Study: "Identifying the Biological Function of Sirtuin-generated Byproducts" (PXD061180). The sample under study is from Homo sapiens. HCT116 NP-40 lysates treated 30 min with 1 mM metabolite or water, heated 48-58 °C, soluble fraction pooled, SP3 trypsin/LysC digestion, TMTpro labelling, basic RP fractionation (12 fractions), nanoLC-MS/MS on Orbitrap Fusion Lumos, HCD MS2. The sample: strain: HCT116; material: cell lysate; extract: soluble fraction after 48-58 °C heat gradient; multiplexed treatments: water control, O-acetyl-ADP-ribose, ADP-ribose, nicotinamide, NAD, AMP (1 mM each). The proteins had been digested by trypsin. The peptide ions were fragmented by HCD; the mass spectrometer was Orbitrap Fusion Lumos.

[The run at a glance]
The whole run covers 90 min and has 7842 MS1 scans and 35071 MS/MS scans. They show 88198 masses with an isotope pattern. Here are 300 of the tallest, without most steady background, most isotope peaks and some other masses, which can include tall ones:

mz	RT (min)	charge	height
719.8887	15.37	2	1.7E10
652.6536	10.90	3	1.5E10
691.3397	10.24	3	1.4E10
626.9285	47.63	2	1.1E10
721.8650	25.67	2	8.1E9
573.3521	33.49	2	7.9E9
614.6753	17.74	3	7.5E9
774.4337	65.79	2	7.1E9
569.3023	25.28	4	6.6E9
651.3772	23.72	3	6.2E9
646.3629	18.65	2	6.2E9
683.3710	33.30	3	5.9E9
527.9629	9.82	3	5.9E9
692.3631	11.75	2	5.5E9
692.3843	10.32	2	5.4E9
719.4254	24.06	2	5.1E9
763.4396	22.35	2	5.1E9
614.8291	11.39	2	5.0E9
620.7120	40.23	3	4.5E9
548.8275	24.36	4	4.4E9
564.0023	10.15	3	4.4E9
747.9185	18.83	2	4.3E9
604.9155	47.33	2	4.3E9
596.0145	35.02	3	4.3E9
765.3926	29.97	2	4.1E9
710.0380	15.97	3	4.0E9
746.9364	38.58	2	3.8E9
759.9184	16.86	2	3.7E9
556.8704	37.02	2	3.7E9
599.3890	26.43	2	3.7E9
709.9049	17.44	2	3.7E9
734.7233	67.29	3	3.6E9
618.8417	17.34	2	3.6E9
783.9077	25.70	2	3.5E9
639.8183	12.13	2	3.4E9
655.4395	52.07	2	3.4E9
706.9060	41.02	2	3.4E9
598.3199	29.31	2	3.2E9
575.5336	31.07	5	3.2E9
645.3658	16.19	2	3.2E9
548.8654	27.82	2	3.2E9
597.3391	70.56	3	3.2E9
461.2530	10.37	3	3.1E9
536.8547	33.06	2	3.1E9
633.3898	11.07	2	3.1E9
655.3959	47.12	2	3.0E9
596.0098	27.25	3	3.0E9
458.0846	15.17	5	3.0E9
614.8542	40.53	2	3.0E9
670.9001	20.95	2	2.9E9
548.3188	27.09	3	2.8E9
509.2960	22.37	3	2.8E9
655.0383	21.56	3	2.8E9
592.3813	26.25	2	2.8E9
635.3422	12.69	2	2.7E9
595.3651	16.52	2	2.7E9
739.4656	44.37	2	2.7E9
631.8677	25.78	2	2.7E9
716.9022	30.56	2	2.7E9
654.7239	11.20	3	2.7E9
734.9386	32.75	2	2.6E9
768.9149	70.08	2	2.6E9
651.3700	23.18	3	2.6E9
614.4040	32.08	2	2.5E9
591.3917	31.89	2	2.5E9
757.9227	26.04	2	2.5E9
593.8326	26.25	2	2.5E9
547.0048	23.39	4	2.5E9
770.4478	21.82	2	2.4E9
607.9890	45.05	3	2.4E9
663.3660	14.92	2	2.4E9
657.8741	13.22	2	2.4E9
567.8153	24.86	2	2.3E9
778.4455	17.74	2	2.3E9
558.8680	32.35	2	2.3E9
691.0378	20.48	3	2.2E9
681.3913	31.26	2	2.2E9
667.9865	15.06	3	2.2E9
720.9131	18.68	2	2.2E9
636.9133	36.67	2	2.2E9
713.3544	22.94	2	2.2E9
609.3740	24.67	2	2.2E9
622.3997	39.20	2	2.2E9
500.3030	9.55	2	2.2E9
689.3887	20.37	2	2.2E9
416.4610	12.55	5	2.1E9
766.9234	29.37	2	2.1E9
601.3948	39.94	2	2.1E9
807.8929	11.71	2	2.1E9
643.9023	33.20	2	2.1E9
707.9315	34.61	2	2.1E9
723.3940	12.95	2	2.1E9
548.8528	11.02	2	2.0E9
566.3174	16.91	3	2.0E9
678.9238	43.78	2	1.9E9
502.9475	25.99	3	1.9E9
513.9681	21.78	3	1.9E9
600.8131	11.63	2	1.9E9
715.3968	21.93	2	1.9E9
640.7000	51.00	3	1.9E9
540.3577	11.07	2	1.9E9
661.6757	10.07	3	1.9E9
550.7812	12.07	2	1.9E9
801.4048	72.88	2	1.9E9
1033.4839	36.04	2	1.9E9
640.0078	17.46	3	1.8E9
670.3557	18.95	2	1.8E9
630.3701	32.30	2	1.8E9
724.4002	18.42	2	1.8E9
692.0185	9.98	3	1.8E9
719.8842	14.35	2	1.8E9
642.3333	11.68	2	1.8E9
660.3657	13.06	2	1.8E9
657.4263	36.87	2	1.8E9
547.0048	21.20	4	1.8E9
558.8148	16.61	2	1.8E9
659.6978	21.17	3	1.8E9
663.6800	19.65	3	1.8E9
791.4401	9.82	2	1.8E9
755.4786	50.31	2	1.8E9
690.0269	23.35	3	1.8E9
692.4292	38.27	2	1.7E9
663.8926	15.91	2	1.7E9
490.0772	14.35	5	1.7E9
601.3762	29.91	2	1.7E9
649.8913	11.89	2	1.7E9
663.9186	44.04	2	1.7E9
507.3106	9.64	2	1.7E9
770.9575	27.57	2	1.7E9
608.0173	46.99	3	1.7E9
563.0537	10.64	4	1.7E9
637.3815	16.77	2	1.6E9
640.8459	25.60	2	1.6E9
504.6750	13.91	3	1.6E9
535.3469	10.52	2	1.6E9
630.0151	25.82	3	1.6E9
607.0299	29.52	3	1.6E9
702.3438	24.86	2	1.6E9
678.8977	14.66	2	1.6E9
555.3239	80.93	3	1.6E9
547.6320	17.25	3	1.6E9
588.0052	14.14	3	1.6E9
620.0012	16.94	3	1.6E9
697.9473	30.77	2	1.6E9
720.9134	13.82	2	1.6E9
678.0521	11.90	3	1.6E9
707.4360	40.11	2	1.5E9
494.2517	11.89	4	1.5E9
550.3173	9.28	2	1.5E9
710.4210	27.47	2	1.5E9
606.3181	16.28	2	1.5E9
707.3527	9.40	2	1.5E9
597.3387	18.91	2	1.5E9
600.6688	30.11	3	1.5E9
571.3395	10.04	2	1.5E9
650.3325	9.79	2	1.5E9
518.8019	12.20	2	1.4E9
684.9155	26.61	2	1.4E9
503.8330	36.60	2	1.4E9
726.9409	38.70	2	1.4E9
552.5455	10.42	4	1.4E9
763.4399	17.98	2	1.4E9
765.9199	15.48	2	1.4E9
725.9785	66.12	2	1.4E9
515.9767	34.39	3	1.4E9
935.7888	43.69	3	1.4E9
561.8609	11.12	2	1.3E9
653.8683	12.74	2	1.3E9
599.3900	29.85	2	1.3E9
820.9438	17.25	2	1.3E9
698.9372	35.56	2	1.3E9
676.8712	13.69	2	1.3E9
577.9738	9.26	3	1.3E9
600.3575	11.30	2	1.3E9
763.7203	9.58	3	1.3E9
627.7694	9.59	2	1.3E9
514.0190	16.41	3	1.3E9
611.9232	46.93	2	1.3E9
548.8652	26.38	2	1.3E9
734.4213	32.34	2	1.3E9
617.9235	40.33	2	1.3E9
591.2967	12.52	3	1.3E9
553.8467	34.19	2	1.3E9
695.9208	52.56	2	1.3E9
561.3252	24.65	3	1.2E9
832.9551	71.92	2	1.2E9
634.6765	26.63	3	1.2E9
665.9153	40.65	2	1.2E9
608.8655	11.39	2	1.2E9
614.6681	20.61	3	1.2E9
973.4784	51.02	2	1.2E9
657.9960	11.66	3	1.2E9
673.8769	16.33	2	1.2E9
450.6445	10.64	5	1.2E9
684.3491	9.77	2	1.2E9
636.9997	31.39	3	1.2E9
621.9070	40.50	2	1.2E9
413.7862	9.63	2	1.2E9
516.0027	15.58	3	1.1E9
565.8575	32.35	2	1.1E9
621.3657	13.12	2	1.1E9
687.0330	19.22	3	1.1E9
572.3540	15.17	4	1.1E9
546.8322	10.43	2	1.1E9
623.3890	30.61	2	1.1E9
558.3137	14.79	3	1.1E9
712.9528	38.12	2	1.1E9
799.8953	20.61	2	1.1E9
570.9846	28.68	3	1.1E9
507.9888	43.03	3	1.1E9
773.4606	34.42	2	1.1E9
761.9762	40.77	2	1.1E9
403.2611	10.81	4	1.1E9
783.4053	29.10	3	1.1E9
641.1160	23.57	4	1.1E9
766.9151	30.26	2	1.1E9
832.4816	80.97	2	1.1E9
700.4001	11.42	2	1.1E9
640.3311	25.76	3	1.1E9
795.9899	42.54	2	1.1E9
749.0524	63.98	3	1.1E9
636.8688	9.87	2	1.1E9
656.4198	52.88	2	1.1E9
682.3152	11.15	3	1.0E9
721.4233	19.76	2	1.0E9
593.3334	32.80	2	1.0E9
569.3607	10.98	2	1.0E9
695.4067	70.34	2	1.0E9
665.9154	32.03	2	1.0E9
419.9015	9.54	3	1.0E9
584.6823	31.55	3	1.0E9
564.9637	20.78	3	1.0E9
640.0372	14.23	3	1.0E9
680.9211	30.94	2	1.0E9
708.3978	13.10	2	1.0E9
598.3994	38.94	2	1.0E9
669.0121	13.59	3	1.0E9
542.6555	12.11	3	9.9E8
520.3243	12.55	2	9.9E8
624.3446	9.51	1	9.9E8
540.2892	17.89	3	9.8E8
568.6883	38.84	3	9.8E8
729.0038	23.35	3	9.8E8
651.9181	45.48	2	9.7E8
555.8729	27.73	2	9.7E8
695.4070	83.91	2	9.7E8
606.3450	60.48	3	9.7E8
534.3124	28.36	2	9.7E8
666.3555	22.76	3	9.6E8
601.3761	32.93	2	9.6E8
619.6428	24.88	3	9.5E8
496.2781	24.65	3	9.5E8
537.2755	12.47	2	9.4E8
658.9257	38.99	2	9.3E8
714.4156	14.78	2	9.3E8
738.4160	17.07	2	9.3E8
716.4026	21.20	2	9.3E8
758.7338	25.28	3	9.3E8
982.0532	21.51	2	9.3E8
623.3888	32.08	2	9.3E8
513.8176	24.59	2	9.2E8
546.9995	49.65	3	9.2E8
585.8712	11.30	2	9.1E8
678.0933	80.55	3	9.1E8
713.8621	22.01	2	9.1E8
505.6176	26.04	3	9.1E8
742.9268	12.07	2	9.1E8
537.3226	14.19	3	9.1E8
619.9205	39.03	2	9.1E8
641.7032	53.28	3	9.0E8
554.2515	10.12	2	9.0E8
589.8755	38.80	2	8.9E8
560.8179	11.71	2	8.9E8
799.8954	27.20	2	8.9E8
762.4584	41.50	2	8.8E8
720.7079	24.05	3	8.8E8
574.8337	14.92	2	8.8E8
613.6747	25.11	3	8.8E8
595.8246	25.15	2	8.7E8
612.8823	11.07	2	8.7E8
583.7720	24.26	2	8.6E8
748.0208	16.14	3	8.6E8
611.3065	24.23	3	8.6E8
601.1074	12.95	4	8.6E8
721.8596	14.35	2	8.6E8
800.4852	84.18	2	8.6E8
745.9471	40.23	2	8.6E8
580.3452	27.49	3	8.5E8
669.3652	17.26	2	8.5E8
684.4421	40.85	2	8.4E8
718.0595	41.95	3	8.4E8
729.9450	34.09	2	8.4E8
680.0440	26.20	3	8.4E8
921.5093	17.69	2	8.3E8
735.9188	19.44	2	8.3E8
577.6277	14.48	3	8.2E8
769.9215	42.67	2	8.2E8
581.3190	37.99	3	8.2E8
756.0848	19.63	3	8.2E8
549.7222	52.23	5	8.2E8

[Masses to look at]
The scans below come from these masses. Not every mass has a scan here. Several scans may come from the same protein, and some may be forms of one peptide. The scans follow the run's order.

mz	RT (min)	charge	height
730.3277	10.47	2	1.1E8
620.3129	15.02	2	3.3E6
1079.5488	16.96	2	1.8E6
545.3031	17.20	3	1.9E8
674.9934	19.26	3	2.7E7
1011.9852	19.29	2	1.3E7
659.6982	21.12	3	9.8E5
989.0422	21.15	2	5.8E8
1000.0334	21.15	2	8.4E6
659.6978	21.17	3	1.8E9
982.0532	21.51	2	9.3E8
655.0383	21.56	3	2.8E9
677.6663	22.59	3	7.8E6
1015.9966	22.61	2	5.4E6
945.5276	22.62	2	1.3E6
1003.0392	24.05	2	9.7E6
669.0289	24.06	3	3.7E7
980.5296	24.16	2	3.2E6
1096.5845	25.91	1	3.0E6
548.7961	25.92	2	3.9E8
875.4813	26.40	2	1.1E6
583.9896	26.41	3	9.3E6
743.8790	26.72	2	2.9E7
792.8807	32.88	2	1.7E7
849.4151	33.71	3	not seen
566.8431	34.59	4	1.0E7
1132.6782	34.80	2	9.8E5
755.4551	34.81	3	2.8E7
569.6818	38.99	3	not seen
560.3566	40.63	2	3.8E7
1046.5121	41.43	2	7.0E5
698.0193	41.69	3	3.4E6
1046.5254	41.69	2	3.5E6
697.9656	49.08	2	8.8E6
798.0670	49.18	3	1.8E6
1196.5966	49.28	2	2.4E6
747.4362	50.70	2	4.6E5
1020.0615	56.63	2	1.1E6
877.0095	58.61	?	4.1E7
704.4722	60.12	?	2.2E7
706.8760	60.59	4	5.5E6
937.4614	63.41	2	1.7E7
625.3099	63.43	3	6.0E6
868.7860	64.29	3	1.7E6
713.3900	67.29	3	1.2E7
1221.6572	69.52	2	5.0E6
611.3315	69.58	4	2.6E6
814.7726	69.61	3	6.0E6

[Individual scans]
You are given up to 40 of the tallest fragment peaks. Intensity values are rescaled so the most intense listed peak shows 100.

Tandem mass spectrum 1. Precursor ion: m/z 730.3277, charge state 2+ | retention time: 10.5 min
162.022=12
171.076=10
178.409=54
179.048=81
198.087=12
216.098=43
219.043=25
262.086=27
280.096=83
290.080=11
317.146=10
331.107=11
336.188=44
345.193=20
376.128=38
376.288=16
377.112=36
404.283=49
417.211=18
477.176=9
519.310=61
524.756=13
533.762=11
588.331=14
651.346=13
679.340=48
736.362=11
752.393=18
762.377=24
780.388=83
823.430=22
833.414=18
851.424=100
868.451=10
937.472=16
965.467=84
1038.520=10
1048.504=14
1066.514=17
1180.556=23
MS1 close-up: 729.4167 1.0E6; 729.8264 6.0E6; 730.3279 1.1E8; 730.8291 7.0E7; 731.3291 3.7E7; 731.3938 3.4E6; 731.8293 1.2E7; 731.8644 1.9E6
Candidate: [TMTpro]-VDC[Carbamidomethyl]TANTNTC[Carbamidomethyl]
Confidence in the match: 99%
Could also be: none
Annotation:
851.424,b5
965.467,b6
280.096,y2
780.388,b4
179.048,y1
519.310,b2
404.283,b1
679.340,b3
216.098,internal NT
376.128,y3-H2O
377.112,y3-NH3
262.086,y2-H2O
762.377,b4-H2O
1180.556,b8
823.430,a5
752.393,a4
833.414,b5-H2O
1066.514,b7
376.288,a1
937.472,a6
1048.504,b7-H2O
651.346,a3
198.087,internal NT-H2O
1038.520,a7
317.146,internal TNT
477.176,y4-H2O

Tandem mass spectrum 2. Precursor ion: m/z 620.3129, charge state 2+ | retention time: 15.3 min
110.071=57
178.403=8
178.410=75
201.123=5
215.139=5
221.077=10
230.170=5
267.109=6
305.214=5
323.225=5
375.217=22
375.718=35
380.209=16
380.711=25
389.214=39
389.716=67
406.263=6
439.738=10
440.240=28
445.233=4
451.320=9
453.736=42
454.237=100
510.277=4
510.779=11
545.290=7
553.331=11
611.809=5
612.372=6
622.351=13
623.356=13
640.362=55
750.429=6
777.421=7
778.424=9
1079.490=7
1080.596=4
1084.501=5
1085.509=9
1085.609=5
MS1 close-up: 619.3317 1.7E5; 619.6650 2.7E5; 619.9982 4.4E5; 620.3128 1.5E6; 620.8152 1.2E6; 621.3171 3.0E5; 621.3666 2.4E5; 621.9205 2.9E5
Candidate: [TMTpro]-TFSHELSD
Confidence in the match: 98%
Could also be: none
Annotation:
110.071,Imm-H
640.362,b3
453.736,b5^2
389.214,b4^2
380.209,b4-H2O^2
622.351,b3-H2O
553.331,b2
221.077,y2
777.421,b4
406.263,b1
612.372,a3
305.214,intact tag
510.277,b6^2

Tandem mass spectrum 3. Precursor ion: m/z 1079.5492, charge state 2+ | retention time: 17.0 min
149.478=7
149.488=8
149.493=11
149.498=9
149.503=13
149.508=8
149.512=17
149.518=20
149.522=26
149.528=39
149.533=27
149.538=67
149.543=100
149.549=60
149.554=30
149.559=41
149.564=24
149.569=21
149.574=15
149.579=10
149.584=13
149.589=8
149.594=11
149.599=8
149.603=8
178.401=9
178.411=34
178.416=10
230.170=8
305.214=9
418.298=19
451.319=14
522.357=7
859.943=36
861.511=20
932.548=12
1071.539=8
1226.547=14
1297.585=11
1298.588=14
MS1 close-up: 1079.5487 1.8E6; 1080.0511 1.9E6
Candidate: [TMTpro]-IYEDNGDDAPQNAK[TMTpro]
Confidence in the match: 85%
Could also be: none
Annotation:
861.511,y5
418.298,b1
451.319,y1
1226.547,b8
1298.588,b9 isotope
932.548,y6
1297.585,b9
305.214,intact tag
522.357,y2

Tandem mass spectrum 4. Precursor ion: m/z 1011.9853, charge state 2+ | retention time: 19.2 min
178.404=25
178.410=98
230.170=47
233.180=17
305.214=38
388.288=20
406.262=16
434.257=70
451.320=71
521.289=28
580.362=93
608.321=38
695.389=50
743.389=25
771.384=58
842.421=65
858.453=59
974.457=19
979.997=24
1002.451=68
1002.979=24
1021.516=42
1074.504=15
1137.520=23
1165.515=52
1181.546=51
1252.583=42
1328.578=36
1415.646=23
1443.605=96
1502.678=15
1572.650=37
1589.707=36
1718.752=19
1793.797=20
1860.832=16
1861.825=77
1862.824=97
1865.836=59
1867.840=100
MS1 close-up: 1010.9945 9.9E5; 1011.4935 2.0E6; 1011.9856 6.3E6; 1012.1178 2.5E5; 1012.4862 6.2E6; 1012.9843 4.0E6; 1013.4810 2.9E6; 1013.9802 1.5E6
Candidate: [TMTpro]-ESSYAC[Carbamidomethyl]YYDEK[TMTpro]
Confidence in the match: 99%
Could also be: none
Annotation:
1443.605,b9
580.362,y2
451.320,y1
434.257,b1
1002.451,b6
842.421,b5
858.453,y4
771.384,b4
1165.515,b7
1181.546,y6
695.389,y3
1252.583,y7
1021.516,y5
608.321,b3
305.214,intact tag
1572.650,b10
1328.578,b8
1589.707,y10
521.289,b2
743.389,a4
1002.979,precursor-H2O^2
1415.646,y8
1137.520,a7
974.457,a6
406.262,a1
1502.678,y9

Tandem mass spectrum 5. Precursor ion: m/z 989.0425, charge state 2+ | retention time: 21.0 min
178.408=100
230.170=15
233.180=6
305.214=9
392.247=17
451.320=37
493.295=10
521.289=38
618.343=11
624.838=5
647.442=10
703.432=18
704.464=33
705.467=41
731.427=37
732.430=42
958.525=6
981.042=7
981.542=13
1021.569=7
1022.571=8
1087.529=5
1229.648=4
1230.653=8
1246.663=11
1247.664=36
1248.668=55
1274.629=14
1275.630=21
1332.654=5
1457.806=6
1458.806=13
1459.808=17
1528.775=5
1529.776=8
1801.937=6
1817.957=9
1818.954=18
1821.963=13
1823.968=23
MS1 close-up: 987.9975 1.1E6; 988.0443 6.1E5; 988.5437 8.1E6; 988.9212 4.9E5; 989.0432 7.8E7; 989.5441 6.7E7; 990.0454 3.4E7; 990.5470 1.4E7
Candidate: [TMTpro]-SEPIPESNDGPVK[TMTpro]
Confidence in the match: 99%
Could also be: none
Annotation:
521.289,b2
451.320,y1
731.427,b4
704.464,y4
703.432,a4
392.247,b1
1246.663,y9
618.343,b3
647.442,y3
493.295,a2
305.214,intact tag

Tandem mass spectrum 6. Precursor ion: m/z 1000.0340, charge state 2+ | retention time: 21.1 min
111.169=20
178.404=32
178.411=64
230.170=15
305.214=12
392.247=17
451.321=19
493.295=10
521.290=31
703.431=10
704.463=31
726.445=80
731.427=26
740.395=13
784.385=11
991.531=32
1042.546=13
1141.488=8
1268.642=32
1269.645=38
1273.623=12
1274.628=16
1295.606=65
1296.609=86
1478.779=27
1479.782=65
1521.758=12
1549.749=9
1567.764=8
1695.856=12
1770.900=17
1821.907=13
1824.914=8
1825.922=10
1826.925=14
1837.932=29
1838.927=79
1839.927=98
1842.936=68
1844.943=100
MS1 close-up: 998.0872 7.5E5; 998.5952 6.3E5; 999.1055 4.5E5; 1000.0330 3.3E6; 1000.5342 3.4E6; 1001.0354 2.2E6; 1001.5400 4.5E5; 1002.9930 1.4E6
Candidate: [TMTpro]-SEPIPESNDGPVK[TMTpro] with a sodium ion in place of a proton (+21.982 Da) (unlocalised)
Confidence in the match: 40%
Could also be: none
Annotation:
1296.609,b9 isotope
1295.606,b9
1269.645,y9 isotope
991.531,precursor-NH3^2
1268.642,y9
521.290,b2
704.463,y4
1478.779,y11
731.427,b4
451.321,y1
392.247,b1
305.214,intact tag
703.431,a4
493.295,a2

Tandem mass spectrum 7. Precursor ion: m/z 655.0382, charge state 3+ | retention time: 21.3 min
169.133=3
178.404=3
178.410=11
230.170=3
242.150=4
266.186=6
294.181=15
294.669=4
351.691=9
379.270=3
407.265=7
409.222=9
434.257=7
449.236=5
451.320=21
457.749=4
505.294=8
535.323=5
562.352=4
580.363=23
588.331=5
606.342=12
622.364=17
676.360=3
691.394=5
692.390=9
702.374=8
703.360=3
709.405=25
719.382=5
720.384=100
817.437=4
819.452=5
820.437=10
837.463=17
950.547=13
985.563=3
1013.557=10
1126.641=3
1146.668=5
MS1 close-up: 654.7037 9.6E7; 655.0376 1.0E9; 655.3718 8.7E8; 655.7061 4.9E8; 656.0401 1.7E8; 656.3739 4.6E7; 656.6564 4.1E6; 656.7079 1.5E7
Candidate: [TMTpro]-EATNPPVIQEEK[TMTpro]
Confidence in the match: 99%
Could also be: none
Annotation:
720.384,b4
709.405,y3
580.363,y2
451.320,y1
837.463,y4
622.364,y8^2
294.181,internal PPV
950.547,y5
606.342,b3
820.437,y4-NH3
1013.557,b7
692.390,a4
505.294,b2
702.374,b4-H2O
434.257,b1
407.265,internal PPVI
535.323,internal PPVIQ
588.331,b3-H2O
819.452,y4-H2O
691.394,y3-H2O
1146.668,y7
817.437,b5
562.352,y2-H2O
242.150,internal IQ
985.563,a7
1126.641,b8
703.360,b4-NH3

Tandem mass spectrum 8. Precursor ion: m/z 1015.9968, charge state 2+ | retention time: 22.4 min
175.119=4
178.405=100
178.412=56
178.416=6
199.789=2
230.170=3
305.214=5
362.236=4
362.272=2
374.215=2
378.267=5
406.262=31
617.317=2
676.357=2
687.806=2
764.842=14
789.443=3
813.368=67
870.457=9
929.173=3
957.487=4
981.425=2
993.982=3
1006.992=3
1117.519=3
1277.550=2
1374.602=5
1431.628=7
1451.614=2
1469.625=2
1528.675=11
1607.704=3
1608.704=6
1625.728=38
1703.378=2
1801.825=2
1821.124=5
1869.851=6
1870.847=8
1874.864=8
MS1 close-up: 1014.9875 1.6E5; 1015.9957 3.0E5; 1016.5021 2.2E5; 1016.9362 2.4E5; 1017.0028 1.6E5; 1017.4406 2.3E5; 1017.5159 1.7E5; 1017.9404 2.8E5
Candidate: [TMTpro]-TPPGPC[Carbamidomethyl]C[Carbamidomethyl]SPGVGWAQR
Confidence in the match: 99%
Could also be: none
Annotation:
813.368,y15^2
1625.728,y15
406.262,b1
764.842,y14^2
1528.675,y14
870.457,y8
1431.628,y13
1608.704,y15-NH3
1374.602,y12
305.214,intact tag
378.267,a1
175.119,y1
957.487,y9
1117.519,y10
1006.992,precursor-H2O^2
617.317,y5
687.806,y12^2
374.215,y3
1277.550,y11

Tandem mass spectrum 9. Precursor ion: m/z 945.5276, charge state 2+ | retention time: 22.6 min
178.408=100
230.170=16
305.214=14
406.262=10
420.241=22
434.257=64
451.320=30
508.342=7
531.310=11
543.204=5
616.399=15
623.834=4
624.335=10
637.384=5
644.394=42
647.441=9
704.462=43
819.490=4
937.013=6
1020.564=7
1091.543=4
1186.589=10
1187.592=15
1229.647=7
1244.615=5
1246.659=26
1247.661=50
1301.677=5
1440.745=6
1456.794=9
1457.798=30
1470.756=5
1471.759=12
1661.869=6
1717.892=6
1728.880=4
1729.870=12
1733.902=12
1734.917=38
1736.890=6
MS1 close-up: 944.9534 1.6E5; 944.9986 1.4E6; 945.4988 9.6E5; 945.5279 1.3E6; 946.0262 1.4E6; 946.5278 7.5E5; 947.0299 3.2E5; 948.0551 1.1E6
Relative to scan 5, this peptide measures about 87.03 Da lighter. Recurring here: that scan's y1, y3, y4 and y9. Moved by the same mass: scan 5's b2 to 434.257 (b1 here), b3 to 531.310 (b2 here), b4 to 644.394 (b3 here).
Candidate: [TMTpro]-EPIPESNDGPVK[TMTpro]
Confidence in the match: 99%
Could also be: none
Annotation:
434.257,b1
704.462,y4
644.394,b3
451.320,y1
1246.659,y9
616.399,a3
305.214,intact tag
531.310,b2
406.262,a1
1186.589,b8
1456.794,y11
647.441,y3
1020.564,y7
937.013,precursor-NH3^2
543.204,internal PESND
623.834,y9^2
819.490,y5

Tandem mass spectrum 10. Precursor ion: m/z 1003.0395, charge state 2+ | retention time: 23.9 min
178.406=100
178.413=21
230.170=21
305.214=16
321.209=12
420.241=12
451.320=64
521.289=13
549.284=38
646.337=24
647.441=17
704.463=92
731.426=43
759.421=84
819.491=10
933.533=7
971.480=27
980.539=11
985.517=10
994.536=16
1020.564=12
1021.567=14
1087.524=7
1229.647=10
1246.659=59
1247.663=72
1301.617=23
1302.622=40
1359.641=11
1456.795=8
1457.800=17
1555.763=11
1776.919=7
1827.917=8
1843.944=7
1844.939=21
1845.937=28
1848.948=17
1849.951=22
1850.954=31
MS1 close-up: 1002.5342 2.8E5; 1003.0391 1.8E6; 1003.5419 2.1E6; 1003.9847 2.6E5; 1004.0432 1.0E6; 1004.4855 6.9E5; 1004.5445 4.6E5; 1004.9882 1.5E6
Relative to scan 5, this peptide measures about 27.99 Da heavier. The peaks in common include scan 5's y1, y3, y4 and y9. Moved by the same mass: scan 5's b1 to 420.241, b2 to 549.284, b3 to 646.337, b4 to 759.421.
Candidate: [TMTpro]-S[Formyl]EPIPESNDGPVK[TMTpro]
Confidence in the match: 90%
Could also be: none
Annotation:
704.463,y4
759.421,b4
1247.663,y9 isotope
451.320,y1
1246.659,y9
731.426,a4
549.284,b2
646.337,b3
1301.617,b9
647.441,y3
305.214,intact tag
994.536,precursor-NH3^2
1021.567,y7 isotope
521.289,a2
1020.564,y7
420.241,b1
985.517,b6
819.491,y5
1456.795,y11
933.533,y6

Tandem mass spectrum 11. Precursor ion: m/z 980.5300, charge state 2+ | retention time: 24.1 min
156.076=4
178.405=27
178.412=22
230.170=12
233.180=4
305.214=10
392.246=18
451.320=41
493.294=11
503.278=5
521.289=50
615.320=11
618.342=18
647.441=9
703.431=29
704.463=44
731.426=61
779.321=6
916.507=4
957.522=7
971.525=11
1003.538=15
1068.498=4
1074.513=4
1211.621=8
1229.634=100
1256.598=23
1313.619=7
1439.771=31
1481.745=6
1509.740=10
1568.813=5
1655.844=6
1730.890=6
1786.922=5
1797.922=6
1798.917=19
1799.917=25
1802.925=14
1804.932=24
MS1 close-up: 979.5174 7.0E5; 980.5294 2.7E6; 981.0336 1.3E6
Against scan 5, the neutral mass is about 17.03 Da lighter. Shared peaks include scan 5's b1, b2, b3, b4, y1, y3 and y4. Shifted by that mass: that scan's y9 to 1229.634.
Candidate: [TMTpro]-SEPIPESN[Ammonia-loss]DGPVK[TMTpro]
Confidence in the match: 75%
Could also be: none
Annotation:
1229.634,y9
731.426,b4
521.289,b2
704.463,y4
451.320,y1
1439.771,y11
703.431,a4
1256.598,b9
618.342,b3
392.246,b1
1003.538,y7
493.294,a2
615.320,y9^2
971.525,precursor-H2O^2
1509.740,b12
305.214,intact tag
647.441,y3
1211.621,y9-H2O
1313.619,b10
957.522,b6
1481.745,a12
503.278,b2-H2O
1568.813,y12
916.507,y6

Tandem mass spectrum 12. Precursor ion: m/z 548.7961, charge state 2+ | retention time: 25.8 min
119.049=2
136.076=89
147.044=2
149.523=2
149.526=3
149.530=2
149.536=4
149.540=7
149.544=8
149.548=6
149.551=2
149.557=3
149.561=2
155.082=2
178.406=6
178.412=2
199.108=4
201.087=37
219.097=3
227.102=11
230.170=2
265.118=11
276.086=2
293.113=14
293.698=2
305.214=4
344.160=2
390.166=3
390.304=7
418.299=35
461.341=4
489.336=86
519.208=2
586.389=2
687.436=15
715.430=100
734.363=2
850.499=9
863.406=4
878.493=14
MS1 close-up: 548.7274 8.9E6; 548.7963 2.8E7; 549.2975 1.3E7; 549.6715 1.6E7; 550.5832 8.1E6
Candidate: [TMTpro]-LAPEYEA
Confidence in the match: 90%
Could also be: none
Annotation:
715.430,b4
136.076,Imm-Y
489.336,b2
201.087,y2-H2O
418.299,b1
687.436,a4
293.113,internal EY
878.493,b5
227.102,internal PE
265.118,internal EY-CO
850.499,a5
390.304,a1
199.108,internal PE-CO
305.214,intact tag
461.341,a2
390.166,internal PEY
219.097,y2
586.389,b3
519.208,internal PEYE

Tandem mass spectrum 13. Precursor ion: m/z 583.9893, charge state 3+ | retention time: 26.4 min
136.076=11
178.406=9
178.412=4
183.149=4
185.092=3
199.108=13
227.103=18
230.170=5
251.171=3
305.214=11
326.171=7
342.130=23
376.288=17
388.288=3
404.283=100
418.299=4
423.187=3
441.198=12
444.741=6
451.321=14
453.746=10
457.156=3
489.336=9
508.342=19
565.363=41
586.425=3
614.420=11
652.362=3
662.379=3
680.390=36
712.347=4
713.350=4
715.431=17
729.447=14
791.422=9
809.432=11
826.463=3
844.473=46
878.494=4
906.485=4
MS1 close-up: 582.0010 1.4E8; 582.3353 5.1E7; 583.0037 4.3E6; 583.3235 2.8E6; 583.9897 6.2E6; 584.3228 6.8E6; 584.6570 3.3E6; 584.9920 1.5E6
Candidate: [TMTpro]-VPIDDPEDGGK[TMTpro]
Confidence in the match: 99%
Could also be: none
Annotation:
404.283,b1
844.473,b5
565.363,y3
680.390,y4
342.130,internal DPE
508.342,y2
227.103,internal PE
376.288,a1
451.321,y1
729.447,b4
199.108,internal PE-CO
441.198,internal PIDD
614.420,b3
809.432,y5
305.214,intact tag
453.746,y6^2
791.422,y5-H2O
326.171,internal PID
444.741,y6-H2O^2
906.485,y6
662.379,y4-H2O
457.156,internal DDPE
586.425,a3
826.463,b5-H2O

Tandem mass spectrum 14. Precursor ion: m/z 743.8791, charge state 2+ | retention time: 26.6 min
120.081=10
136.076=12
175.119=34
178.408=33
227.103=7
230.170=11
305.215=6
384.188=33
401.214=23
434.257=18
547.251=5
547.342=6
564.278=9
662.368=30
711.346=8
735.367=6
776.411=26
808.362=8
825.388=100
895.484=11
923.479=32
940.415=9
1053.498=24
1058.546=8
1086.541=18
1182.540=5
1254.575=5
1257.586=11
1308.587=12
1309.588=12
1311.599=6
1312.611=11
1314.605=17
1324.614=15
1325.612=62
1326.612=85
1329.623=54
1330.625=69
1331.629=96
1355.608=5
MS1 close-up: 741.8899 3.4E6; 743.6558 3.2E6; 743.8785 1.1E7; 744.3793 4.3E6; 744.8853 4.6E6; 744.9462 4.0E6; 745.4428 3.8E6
Candidate: [TMTpro]-EIDNFYPER
Confidence in the match: 99%
Could also be: none
Annotation:
825.388,y6
175.119,y1
384.188,y3-NH3
923.479,b5
662.368,b3
776.411,b4
1053.498,y8
401.214,y3
434.257,b1
1086.541,b6
136.076,Imm-Y
895.484,a5
120.081,Imm-F
940.415,y7
564.278,y4
711.346,y5
808.362,y6-NH3
1058.546,a6
227.103,internal PE
547.342,b2
735.367,precursor-NH3^2
305.215,intact tag
547.251,y4-NH3

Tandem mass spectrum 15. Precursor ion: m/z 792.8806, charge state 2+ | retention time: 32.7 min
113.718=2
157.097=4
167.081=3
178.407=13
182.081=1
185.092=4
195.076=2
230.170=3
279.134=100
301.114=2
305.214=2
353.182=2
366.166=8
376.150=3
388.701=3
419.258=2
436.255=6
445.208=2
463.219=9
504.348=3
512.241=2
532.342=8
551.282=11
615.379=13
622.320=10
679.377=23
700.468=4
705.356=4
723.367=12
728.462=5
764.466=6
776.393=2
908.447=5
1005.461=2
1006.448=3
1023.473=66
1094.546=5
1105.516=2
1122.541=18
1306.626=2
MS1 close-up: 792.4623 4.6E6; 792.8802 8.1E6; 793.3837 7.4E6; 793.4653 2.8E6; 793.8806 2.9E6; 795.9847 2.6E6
Candidate: [TMTpro]-MDATANDVPSPY
Confidence in the match: 99%
Could also be: none
Annotation:
279.134,y2
1023.473,b7
1122.541,b8
723.367,b4
551.282,b2
622.320,b3
463.219,y4
366.166,y3
436.255,b1
1094.546,a8
908.447,b6
157.097,internal PS-CO
185.092,internal PS
705.356,b4-H2O
1006.448,b7-NH3
167.081,internal PS-H2O
1005.461,b7-H2O
445.208,y4-H2O
301.114,internal AND
776.393,b5-H2O
305.214,intact tag
1306.626,b10
1105.516,b8-NH3
182.081,y1

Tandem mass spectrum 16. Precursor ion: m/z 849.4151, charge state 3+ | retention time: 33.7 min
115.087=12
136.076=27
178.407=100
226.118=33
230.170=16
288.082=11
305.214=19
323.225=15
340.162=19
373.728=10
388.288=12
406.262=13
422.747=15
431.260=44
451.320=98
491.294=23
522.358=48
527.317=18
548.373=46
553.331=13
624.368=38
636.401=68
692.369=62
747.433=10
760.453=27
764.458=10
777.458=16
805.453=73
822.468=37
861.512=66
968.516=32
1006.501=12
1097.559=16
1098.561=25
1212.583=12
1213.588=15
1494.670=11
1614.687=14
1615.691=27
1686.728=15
Relative to scan 3, the neutral mass is about 388.14 Da heavier. The peaks in common include scan 3's y1, y2 and y5. Shifted by that mass: that scan's b8 to 1614.687 (b11 here).
Candidate: [TMTpro]-WSNIYEDN[Deamidated]GDDAPQNAK[TMTpro]
Confidence in the match: 90%
Could also be: none
Annotation:
451.320,y1
805.453,b4
636.401,y3
861.512,y5
692.369,b3
522.358,y2
431.260,y5^2
226.118,internal PQ
968.516,b5
136.076,Imm-Y
491.294,b1
305.214,intact tag
340.162,internal PQN
1097.559,b6
777.458,a4
1213.588,b7 isotope
422.747,y5-NH3^2
1614.687,b11
1212.583,b7
288.082,internal DN[Deamidated]G
747.433,y4-NH3
764.458,y4

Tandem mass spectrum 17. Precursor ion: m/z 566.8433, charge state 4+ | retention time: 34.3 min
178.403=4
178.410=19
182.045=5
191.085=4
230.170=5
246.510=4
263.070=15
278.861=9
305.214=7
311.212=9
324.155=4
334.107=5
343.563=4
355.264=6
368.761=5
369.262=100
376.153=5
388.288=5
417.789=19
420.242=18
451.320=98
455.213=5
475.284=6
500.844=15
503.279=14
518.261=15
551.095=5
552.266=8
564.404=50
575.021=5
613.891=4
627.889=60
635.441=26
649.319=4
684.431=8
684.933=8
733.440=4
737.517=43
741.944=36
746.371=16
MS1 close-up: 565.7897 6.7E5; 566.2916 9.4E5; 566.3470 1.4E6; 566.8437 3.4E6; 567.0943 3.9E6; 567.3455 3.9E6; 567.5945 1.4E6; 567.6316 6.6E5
Candidate: [TMTpro]-K[TMTpro]PPPPELDM[Oxidation]AIK[TMTpro]
Confidence in the match: 99%
Could also be: none
Annotation:
369.262,b1^2
451.320,y1
627.889,b6^2
564.404,y2
737.517,b1
741.944,b8^2
635.441,y3
417.789,b2^2
518.261,internal PPPPE
263.070,internal DM[Oxidation]
552.266,internal PPELD
684.933,b7^2 isotope
684.431,b7^2
305.214,intact tag
334.107,internal DM[Oxidation]A
376.153,internal LDM[Oxidation]
455.213,internal PELD
324.155,internal PPE
649.319,internal PPPELD

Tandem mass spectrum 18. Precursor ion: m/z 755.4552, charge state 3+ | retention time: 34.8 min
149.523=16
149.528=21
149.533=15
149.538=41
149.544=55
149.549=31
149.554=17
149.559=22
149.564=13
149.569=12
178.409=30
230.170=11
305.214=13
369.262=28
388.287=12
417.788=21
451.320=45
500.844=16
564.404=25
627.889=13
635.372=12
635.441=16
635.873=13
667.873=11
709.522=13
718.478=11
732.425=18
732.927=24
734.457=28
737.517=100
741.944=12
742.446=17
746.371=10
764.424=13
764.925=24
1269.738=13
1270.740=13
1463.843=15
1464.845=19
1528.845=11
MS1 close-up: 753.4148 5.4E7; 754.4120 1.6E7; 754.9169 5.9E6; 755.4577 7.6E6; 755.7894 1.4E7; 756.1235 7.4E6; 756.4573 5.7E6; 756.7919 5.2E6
The same neutral mass as scan 17, in a different charge state and at about the same time. Recurring here: that scan's b1, b1^2, b2^2, b6^2, b8^2, y1, y2 and y3.
Candidate: [TMTpro]-K[TMTpro]PPPPELDM[Oxidation]AIK[TMTpro]
Confidence in the match: 99%
Could also be: none
Annotation:
737.517,b1
451.320,y1
369.262,b1^2
564.404,y2
732.927,y11-CH4SO^2 isotope
417.788,b2^2
1464.845,y11-CH4SO isotope
732.425,y11-CH4SO^2
742.446,b8^2 isotope
635.441,y3
1463.843,y11-CH4SO
709.522,a1
1270.740,y9-CH4SO isotope
1269.738,y9-CH4SO
627.889,b6^2
305.214,intact tag
764.424,y11^2
741.944,b8^2
718.478,y4-CH4SO

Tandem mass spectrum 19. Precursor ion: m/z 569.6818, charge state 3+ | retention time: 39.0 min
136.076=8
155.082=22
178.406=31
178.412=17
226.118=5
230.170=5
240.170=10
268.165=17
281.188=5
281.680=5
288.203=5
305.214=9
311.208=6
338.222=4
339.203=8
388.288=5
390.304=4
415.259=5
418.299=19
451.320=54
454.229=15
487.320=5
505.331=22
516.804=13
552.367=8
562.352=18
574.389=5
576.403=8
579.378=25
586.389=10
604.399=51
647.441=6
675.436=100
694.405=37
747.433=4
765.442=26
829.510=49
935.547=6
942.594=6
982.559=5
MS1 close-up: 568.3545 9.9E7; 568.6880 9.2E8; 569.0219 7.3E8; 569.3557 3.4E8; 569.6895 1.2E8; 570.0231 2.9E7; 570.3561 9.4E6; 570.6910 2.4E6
Candidate: [TMTpro]-ISVAPGLADQK[TMTpro]
Confidence in the match: 99%
Could also be: none
Annotation:
675.436,b4
451.320,y1
604.399,b3
829.510,b6
694.405,y3
765.442,y4
579.378,y2
155.082,internal PG
505.331,b2
418.299,b1
562.352,y2-NH3
268.165,internal VAP
454.229,internal PGLAD
516.804,y7^2
586.389,b3-H2O
305.214,intact tag
576.403,a3
339.203,internal APGL
647.441,a4
942.594,b7
935.547,y6
226.118,internal APG
281.680,y2-NH3^2
487.320,b2-H2O
390.304,a1
747.433,y4-H2O

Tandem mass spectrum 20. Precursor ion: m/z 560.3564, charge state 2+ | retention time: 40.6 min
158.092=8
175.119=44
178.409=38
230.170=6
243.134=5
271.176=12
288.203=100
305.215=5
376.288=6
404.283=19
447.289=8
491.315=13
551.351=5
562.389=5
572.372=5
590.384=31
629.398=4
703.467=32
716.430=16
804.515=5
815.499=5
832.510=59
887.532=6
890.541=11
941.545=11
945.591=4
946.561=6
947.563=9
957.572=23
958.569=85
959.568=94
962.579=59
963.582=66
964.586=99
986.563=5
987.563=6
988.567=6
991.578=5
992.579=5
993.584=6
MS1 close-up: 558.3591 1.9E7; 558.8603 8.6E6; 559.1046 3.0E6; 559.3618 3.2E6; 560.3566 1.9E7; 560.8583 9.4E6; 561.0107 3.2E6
Candidate: [TMTpro]-VSVLELR
Confidence in the match: 99%
Could also be: none
Annotation:
288.203,y2
832.510,b5
175.119,y1
703.467,b4
590.384,b3
404.283,b1
716.430,y6
491.315,b2
271.176,y2-NH3
158.092,y1-NH3
376.288,a1
572.372,b3-H2O
804.515,a5
305.215,intact tag
562.389,a3
551.351,precursor-H2O^2
629.398,y5
945.591,b6

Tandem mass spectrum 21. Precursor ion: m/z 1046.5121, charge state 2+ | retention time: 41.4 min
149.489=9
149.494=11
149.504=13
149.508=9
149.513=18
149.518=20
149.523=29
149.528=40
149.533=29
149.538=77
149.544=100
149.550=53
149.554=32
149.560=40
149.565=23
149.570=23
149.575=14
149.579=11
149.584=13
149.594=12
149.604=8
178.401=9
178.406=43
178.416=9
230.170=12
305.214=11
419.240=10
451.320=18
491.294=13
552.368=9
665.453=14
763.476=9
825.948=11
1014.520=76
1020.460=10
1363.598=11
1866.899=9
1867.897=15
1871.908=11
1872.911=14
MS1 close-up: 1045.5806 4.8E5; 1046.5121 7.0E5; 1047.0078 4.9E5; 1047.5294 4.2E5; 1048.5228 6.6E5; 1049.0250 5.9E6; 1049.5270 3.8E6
Candidate: [TMTpro]-WM[Oxidation]EDSDVEDLTK[TMTpro]
Confidence in the match: 35%
Could also be: none
Annotation:
1014.520,precursor-CH4SO^2
451.320,y1
665.453,y3
491.294,b1
305.214,intact tag
1363.598,b9-CH4SO
1020.460,b6-CH4SO
552.368,y2

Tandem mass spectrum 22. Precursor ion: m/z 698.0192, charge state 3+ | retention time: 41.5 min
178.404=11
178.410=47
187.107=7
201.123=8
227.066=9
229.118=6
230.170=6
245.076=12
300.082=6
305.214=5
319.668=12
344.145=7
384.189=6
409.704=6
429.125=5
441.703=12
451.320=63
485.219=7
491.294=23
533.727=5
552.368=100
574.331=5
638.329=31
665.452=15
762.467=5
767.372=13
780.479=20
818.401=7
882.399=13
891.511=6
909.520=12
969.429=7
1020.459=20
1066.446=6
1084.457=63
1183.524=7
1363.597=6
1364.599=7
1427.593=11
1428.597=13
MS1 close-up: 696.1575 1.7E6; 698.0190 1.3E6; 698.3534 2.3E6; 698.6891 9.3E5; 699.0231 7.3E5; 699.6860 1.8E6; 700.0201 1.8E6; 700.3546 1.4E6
Candidate: [TMTpro]-WM[Oxidation]EDSDVEDLTK[TMTpro]
Confidence in the match: 99%
Could also be: none
Annotation:
552.368,y2
451.320,y1
1084.457,b6
638.329,b2
491.294,b1
780.479,y4
1020.459,b6-CH4SO
665.452,y3
767.372,b3
882.399,b4
1428.597,b9 isotope
245.076,internal ED
909.520,y5
1427.593,b9
227.066,internal ED-H2O
201.123,internal VE-CO
344.145,internal DVE
969.429,b5
818.401,b4-CH4SO
1183.524,b7
1364.599,b9-CH4SO isotope
1363.597,b9-CH4SO
891.511,y5-H2O
229.118,internal VE
1066.446,b6-H2O
574.331,b2-CH4SO
762.467,y4-H2O
305.214,intact tag

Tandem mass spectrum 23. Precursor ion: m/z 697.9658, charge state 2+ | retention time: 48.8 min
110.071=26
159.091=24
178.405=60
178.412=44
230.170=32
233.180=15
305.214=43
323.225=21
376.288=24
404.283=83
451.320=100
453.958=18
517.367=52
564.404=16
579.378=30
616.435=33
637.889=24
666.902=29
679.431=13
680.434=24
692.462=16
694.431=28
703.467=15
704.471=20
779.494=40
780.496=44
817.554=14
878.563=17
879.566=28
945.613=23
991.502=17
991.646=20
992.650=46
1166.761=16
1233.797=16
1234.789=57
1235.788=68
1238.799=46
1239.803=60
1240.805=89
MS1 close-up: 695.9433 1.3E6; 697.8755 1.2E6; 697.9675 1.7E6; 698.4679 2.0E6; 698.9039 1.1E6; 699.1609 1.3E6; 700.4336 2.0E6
Candidate: [TMTpro]-VLVSLQK[TMTpro]
Confidence in the match: 99%
Could also be: none
Annotation:
451.320,y1
404.283,b1
517.367,b2
305.214,intact tag
779.494,y4
616.435,b3
579.378,y2
376.288,a1
991.646,y6
878.563,y5
692.462,y3
703.467,b4

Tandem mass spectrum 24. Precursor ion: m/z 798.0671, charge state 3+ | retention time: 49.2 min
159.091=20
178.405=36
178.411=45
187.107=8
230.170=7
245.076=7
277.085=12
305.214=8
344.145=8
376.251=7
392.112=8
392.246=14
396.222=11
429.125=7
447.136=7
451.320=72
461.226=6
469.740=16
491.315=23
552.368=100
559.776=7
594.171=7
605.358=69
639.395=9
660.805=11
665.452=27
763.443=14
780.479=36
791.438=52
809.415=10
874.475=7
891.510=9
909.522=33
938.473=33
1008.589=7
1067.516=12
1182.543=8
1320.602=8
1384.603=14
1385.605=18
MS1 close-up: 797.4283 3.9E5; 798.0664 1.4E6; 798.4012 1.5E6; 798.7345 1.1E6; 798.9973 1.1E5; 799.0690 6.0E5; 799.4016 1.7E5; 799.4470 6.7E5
Against scan 22, the neutral mass is about 300.14 Da heavier. Recurring here: scan 22's y1, y2, y3, y4 and y5. Shifted by that mass: scan 22's b1 to 791.438 (b4 here), b2 to 938.473 (b5 here), b3 to 1067.516 (b6 here), b4 to 1182.543 (b7 here), b6 to 1384.603 (b9 here).
Candidate: [TMTpro]-SVNWM[Oxidation]EDSDVEDLTK[TMTpro]
Confidence in the match: 99%
Could also be: none
Annotation:
552.368,y2
451.320,y1
605.358,b3
791.438,b4
780.479,y4
938.473,b5
909.522,y5
665.452,y3
491.315,b2
159.091,Imm-W
1385.605,b9 isotope
1384.603,b9
763.443,a4
392.246,b1
277.085,internal M[Oxidation]E
1067.516,b6
891.510,y5-H2O
392.112,internal M[Oxidation]ED
344.145,internal DVE
1320.602,b9-CH4SO
1182.543,b7
305.214,intact tag
447.136,internal EDSD
245.076,internal ED
874.475,b5-CH4SO
1008.589,y6

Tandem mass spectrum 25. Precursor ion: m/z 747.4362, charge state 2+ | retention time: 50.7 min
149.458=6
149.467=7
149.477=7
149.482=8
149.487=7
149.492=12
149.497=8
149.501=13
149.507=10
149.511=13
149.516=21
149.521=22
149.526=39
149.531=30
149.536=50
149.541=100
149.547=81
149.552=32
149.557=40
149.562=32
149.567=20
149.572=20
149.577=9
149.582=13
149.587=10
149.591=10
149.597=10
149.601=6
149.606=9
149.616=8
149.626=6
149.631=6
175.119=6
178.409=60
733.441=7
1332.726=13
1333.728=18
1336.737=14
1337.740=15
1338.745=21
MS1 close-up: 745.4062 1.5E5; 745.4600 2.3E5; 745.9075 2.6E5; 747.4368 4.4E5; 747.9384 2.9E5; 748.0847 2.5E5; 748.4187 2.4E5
Candidate: [TMTpro]-SIVEFQPTLR
Confidence in the match: 50%
Could also be: none
Annotation:
733.441,b4
175.119,y1

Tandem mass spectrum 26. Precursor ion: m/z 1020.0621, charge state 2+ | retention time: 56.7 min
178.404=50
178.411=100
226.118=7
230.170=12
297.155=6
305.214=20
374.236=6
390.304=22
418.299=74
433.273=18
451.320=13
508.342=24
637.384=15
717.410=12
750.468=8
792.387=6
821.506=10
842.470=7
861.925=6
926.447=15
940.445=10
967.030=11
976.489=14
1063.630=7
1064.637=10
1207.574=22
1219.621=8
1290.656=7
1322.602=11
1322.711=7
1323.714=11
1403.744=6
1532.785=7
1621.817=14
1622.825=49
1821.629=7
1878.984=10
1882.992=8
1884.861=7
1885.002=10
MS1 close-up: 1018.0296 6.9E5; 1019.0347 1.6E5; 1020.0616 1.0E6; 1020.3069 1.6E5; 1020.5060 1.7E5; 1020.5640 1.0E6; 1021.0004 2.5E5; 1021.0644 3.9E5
Candidate: [TMTpro]-LPSDSGDLEALEGK[TMTpro]
Confidence in the match: 99%
Could also be: none
Annotation:
418.299,b1
508.342,y2
390.304,a1
305.214,intact tag
637.384,y3
976.489,b7
1621.817,y13
451.320,y1
717.410,b4
1323.714,y10 isotope
821.506,y5
750.468,y4
1063.630,y7
1322.711,y10

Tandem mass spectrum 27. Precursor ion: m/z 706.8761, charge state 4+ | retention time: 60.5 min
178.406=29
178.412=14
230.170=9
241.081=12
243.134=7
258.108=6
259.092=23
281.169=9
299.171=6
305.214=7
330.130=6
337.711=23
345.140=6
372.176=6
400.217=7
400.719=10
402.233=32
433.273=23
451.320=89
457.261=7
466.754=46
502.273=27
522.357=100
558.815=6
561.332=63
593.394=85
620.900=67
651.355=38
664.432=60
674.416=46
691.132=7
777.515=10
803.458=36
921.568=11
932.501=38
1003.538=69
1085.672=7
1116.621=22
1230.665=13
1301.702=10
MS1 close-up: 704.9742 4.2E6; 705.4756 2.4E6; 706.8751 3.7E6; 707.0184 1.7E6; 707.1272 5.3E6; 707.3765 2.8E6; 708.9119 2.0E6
Candidate: [TMTpro]-QQLEEALNASQEEEGSLAAAK[TMTpro]
Confidence in the match: 99%
Could also be: none
Annotation:
522.357,y2
451.320,y1
593.394,y3
1003.538,b6
561.332,b2
664.432,y4
674.416,b3
932.501,b5
803.458,b4
259.092,internal EE
433.273,b1
1116.621,b7
1230.665,b8
241.081,internal EE-H2O
921.568,y7
777.515,y5
1301.702,b9
305.214,intact tag
243.134,internal LE
345.140,internal SQE
299.171,internal ALN
372.176,internal LEE
330.130,internal EEA
258.108,internal QE

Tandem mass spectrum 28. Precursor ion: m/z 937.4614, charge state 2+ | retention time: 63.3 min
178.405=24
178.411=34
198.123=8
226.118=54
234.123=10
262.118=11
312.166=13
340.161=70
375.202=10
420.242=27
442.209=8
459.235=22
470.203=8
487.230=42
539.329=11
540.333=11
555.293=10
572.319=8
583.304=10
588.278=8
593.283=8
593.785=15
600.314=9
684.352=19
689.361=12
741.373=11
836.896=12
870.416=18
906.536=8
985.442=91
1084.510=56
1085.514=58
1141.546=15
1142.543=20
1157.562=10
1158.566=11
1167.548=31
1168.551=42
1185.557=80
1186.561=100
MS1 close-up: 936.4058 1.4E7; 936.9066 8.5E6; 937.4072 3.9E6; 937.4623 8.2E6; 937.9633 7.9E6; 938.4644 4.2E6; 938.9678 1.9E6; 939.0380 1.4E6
Candidate: [TMTpro]-DYTGEDVTPQNFLA
Confidence in the match: 99%
Could also be: none
Annotation:
1186.561,b8 isotope
985.442,b6
1185.557,b8
340.161,internal PQN
1085.514,b7 isotope
1084.510,b7
487.230,internal PQNF
1168.551,b8-H2O isotope
1167.548,b8-H2O
420.242,b1
684.352,b3
870.416,b5
689.361,y6
1158.566,a8 isotope
741.373,b4
375.202,internal NFL
583.304,b2
1157.562,a8
600.314,internal PQNFL

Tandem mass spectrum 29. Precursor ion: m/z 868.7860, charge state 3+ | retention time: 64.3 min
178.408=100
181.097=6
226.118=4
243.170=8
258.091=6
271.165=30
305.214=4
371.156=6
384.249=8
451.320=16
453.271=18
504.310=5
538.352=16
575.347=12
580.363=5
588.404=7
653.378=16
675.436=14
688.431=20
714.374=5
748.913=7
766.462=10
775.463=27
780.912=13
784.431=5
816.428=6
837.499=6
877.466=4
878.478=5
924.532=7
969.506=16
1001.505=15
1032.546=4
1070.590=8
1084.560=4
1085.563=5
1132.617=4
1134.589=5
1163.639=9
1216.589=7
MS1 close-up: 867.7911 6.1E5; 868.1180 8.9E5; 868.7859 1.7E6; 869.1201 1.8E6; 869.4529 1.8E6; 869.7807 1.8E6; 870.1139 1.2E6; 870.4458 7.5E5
Candidate: [TMTpro]-AQAISPC[Carbamidomethyl]VQNFC[Carbamidomethyl]SALDSK[TMTpro]
Confidence in the match: 99%
Could also be: none
Annotation:
775.463,b5
688.431,b4
538.352,y2
653.378,y3
451.320,y1
575.347,b3
766.462,y4
924.532,y6
837.499,y5
504.310,b2
1085.563,y7 isotope
305.214,intact tag
1032.546,b7
1084.560,y7

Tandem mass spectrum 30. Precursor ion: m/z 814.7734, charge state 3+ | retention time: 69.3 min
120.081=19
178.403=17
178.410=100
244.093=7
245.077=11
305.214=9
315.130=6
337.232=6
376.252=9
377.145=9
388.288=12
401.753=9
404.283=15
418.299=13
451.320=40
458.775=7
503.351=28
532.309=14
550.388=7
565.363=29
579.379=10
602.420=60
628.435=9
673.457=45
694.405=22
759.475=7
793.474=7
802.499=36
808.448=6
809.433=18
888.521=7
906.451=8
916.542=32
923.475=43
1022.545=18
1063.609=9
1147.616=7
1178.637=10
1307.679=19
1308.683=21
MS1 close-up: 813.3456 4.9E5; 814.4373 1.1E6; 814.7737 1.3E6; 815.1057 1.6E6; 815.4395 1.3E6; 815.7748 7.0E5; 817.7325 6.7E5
Candidate: [TMTpro]-VVVAENFDEIVNN[Deamidated]ENK[TMTpro]
Confidence in the match: 70%
Could also be: [TMTpro]-VVVAENFDEIVN[Deamidated]NENK[TMTpro] (25%)
Same sequence; the site is what is uncertain.
Annotation (top candidate):
602.420,b3
673.457,b4
923.475,y5
451.320,y1
802.499,b5
916.542,b6
565.363,y2
503.351,b2
694.405,y3
1308.683,b9 isotope
1307.679,b9
120.081,Imm-F
1022.545,y6
809.433,y4
404.283,b1
245.077,internal DE
1178.637,b8
1063.609,b7
305.214,intact tag
377.145,internal NFD
906.451,y5-NH3
244.093,internal EN
315.130,internal AEN

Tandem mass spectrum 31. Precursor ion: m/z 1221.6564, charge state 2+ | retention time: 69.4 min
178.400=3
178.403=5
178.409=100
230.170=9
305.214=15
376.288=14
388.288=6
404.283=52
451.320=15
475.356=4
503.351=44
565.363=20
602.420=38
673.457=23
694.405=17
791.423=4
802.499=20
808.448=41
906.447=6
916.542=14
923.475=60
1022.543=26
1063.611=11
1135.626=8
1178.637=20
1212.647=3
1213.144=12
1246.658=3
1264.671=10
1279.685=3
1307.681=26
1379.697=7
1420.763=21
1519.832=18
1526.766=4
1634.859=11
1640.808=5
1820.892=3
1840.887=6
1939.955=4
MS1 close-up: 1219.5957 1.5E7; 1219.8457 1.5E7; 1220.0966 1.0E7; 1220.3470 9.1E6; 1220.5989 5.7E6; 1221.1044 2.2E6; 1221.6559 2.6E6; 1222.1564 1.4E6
Candidate: [TMTpro]-VVVAENFDEIVN[Deamidated]NENK[TMTpro]
Confidence in the match: 99%
Could also be: none
Annotation:
923.475,y5
404.283,b1
503.351,b2
808.448,y4
602.420,b3
1022.543,y6
1307.681,b9
673.457,b4
1420.763,b10
565.363,y2
802.499,b5
1178.637,b8
1519.832,b11
694.405,y3
305.214,intact tag
451.320,y1
916.542,b6
376.288,a1
1213.144,precursor-NH3^2
1063.611,b7
1634.859,b12
1264.671,y8
1135.626,y7
1379.697,y9
906.447,y5-NH3
1840.887,y13
1640.808,y11
1939.955,y14
791.423,y4-NH3
1526.766,y10
475.356,a2
1279.685,a9
1212.647,precursor-H2O^2
1246.658,y8-H2O

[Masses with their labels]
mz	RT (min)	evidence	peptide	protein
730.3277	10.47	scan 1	[TMTpro]-VDC[Carbamidomethyl]TANTNTC[Carbamidomethyl]	PDIA3
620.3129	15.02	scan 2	[TMTpro]-TFSHELSD	PDIA3
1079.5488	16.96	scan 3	[TMTpro]-IYEDNGDDAPQNAK[TMTpro]	C1orf52
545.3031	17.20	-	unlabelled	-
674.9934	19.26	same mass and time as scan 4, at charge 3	[TMTpro]-ESSYAC[Carbamidomethyl]YYDEK[TMTpro]	LGMN
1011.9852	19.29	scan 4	[TMTpro]-ESSYAC[Carbamidomethyl]YYDEK[TMTpro]	LGMN
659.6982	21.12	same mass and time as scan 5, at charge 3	[TMTpro]-SEPIPESNDGPVK[TMTpro]	PDIA3
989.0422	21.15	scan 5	[TMTpro]-SEPIPESNDGPVK[TMTpro]	PDIA3
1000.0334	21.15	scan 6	[TMTpro]-SEPIPESNDGPVK[TMTpro], carrying a sodium ion in place of a proton (+21.982 Da) at an undetermined site (only a guess)	PDIA3, if the peptide is right
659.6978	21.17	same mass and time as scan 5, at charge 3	[TMTpro]-SEPIPESNDGPVK[TMTpro]	PDIA3
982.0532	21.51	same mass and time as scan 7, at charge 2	[TMTpro]-EATNPPVIQEEK[TMTpro]	PDIA3
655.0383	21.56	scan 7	[TMTpro]-EATNPPVIQEEK[TMTpro]	PDIA3
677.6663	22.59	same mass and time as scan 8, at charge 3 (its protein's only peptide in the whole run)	[TMTpro]-TPPGPC[Carbamidomethyl]C[Carbamidomethyl]SPGVGWAQR	CTU2 (rests on one peptide)
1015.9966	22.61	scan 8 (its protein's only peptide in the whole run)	[TMTpro]-TPPGPC[Carbamidomethyl]C[Carbamidomethyl]SPGVGWAQR	CTU2 (rests on one peptide)
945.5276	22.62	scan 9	[TMTpro]-EPIPESNDGPVK[TMTpro]	PDIA3
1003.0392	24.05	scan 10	[TMTpro]-S[Formyl]EPIPESNDGPVK[TMTpro]	PDIA3
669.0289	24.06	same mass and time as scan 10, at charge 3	[TMTpro]-S[Formyl]EPIPESNDGPVK[TMTpro]	PDIA3
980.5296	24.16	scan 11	[TMTpro]-SEPIPESN[Ammonia-loss]DGPVK[TMTpro] (uncertain)	PDIA3, if the peptide is right
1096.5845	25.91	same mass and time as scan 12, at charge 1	[TMTpro]-LAPEYEA	PDIA3
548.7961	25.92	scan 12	[TMTpro]-LAPEYEA	PDIA3
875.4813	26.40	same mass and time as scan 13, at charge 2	[TMTpro]-VPIDDPEDGGK[TMTpro]	LGMN
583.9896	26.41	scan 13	[TMTpro]-VPIDDPEDGGK[TMTpro]	LGMN
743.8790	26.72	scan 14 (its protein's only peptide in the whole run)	[TMTpro]-EIDNFYPER	SSH3 (rests on one peptide)
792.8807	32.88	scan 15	[TMTpro]-MDATANDVPSPY	PDIA3
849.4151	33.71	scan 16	[TMTpro]-WSNIYEDN[Deamidated]GDDAPQNAK[TMTpro]	C1orf52
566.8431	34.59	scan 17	[TMTpro]-K[TMTpro]PPPPELDM[Oxidation]AIK[TMTpro]	C1orf52
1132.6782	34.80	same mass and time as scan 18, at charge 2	[TMTpro]-K[TMTpro]PPPPELDM[Oxidation]AIK[TMTpro]	C1orf52
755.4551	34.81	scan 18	[TMTpro]-K[TMTpro]PPPPELDM[Oxidation]AIK[TMTpro]	C1orf52
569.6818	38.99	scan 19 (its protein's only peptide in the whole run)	[TMTpro]-ISVAPGLADQK[TMTpro]	ALMS1 (rests on one peptide)
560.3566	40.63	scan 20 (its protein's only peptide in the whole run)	[TMTpro]-VSVLELR	TMEM132A (rests on one peptide)
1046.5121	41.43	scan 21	[TMTpro]-WM[Oxidation]EDSDVEDLTK[TMTpro] (only a guess)	LGMN, if the peptide is right
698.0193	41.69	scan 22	[TMTpro]-WM[Oxidation]EDSDVEDLTK[TMTpro]	LGMN
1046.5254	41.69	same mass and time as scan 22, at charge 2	[TMTpro]-WM[Oxidation]EDSDVEDLTK[TMTpro]	LGMN
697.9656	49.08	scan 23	[TMTpro]-VLVSLQK[TMTpro]	NEMF
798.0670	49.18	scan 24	[TMTpro]-SVNWM[Oxidation]EDSDVEDLTK[TMTpro]	LGMN
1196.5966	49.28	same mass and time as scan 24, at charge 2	[TMTpro]-SVNWM[Oxidation]EDSDVEDLTK[TMTpro]	LGMN
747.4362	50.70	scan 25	[TMTpro]-SIVEFQPTLR (uncertain)	COG1, if the peptide is right
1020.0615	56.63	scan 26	[TMTpro]-LPSDSGDLEALEGK[TMTpro]	NEMF
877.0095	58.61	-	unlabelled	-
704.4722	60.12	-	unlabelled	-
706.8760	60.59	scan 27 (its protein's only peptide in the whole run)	[TMTpro]-QQLEEALNASQEEEGSLAAAK[TMTpro]	CGN (rests on one peptide)
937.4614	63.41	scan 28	[TMTpro]-DYTGEDVTPQNFLA	LGMN
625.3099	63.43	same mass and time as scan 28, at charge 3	[TMTpro]-DYTGEDVTPQNFLA	LGMN
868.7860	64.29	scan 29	[TMTpro]-AQAISPC[Carbamidomethyl]VQNFC[Carbamidomethyl]SALDSK[TMTpro]	COG1
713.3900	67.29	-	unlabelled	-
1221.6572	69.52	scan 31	[TMTpro]-VVVAENFDEIVN[Deamidated]NENK[TMTpro]	PDIA3
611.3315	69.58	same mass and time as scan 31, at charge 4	[TMTpro]-VVVAENFDEIVN[Deamidated]NENK[TMTpro]	PDIA3
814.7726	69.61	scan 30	[TMTpro]-VVVAENFDEIVNN[Deamidated]ENK[TMTpro] (site uncertain)	PDIA3

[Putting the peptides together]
- Scans 1, 2, 5, 7, 9, 10, 12, 15, 30 and 31: 8 peptides of Protein disulfide-isomerase A3 (PDIA3, P30101). These scans cover residues 63-69, 83-92, 306-313, 367-395, 434-445 and 483-494 of its 505 residues. Scans 6 and 11 may belong here too.
- Scans 3, 16, 17 and 18: 3 peptides of UPF0690 protein C1orf52 (C1orf52, Q8N6N3). These scans cover residues 116-144 of its 182 residues.
- Scans 4, 13, 22, 24 and 28: 5 peptides of Legumain (LGMN, Q99538). These scans cover residues 18-28, 102-115, 214-224 and 234-248 of its 433 residues. Scan 21 may belong here too.
- Scans 23 and 26: 2 peptides of Ribosome quality control complex subunit NEMF (NEMF, O60524). These scans cover residues 225-231 and 829-842 of its 1076 residues.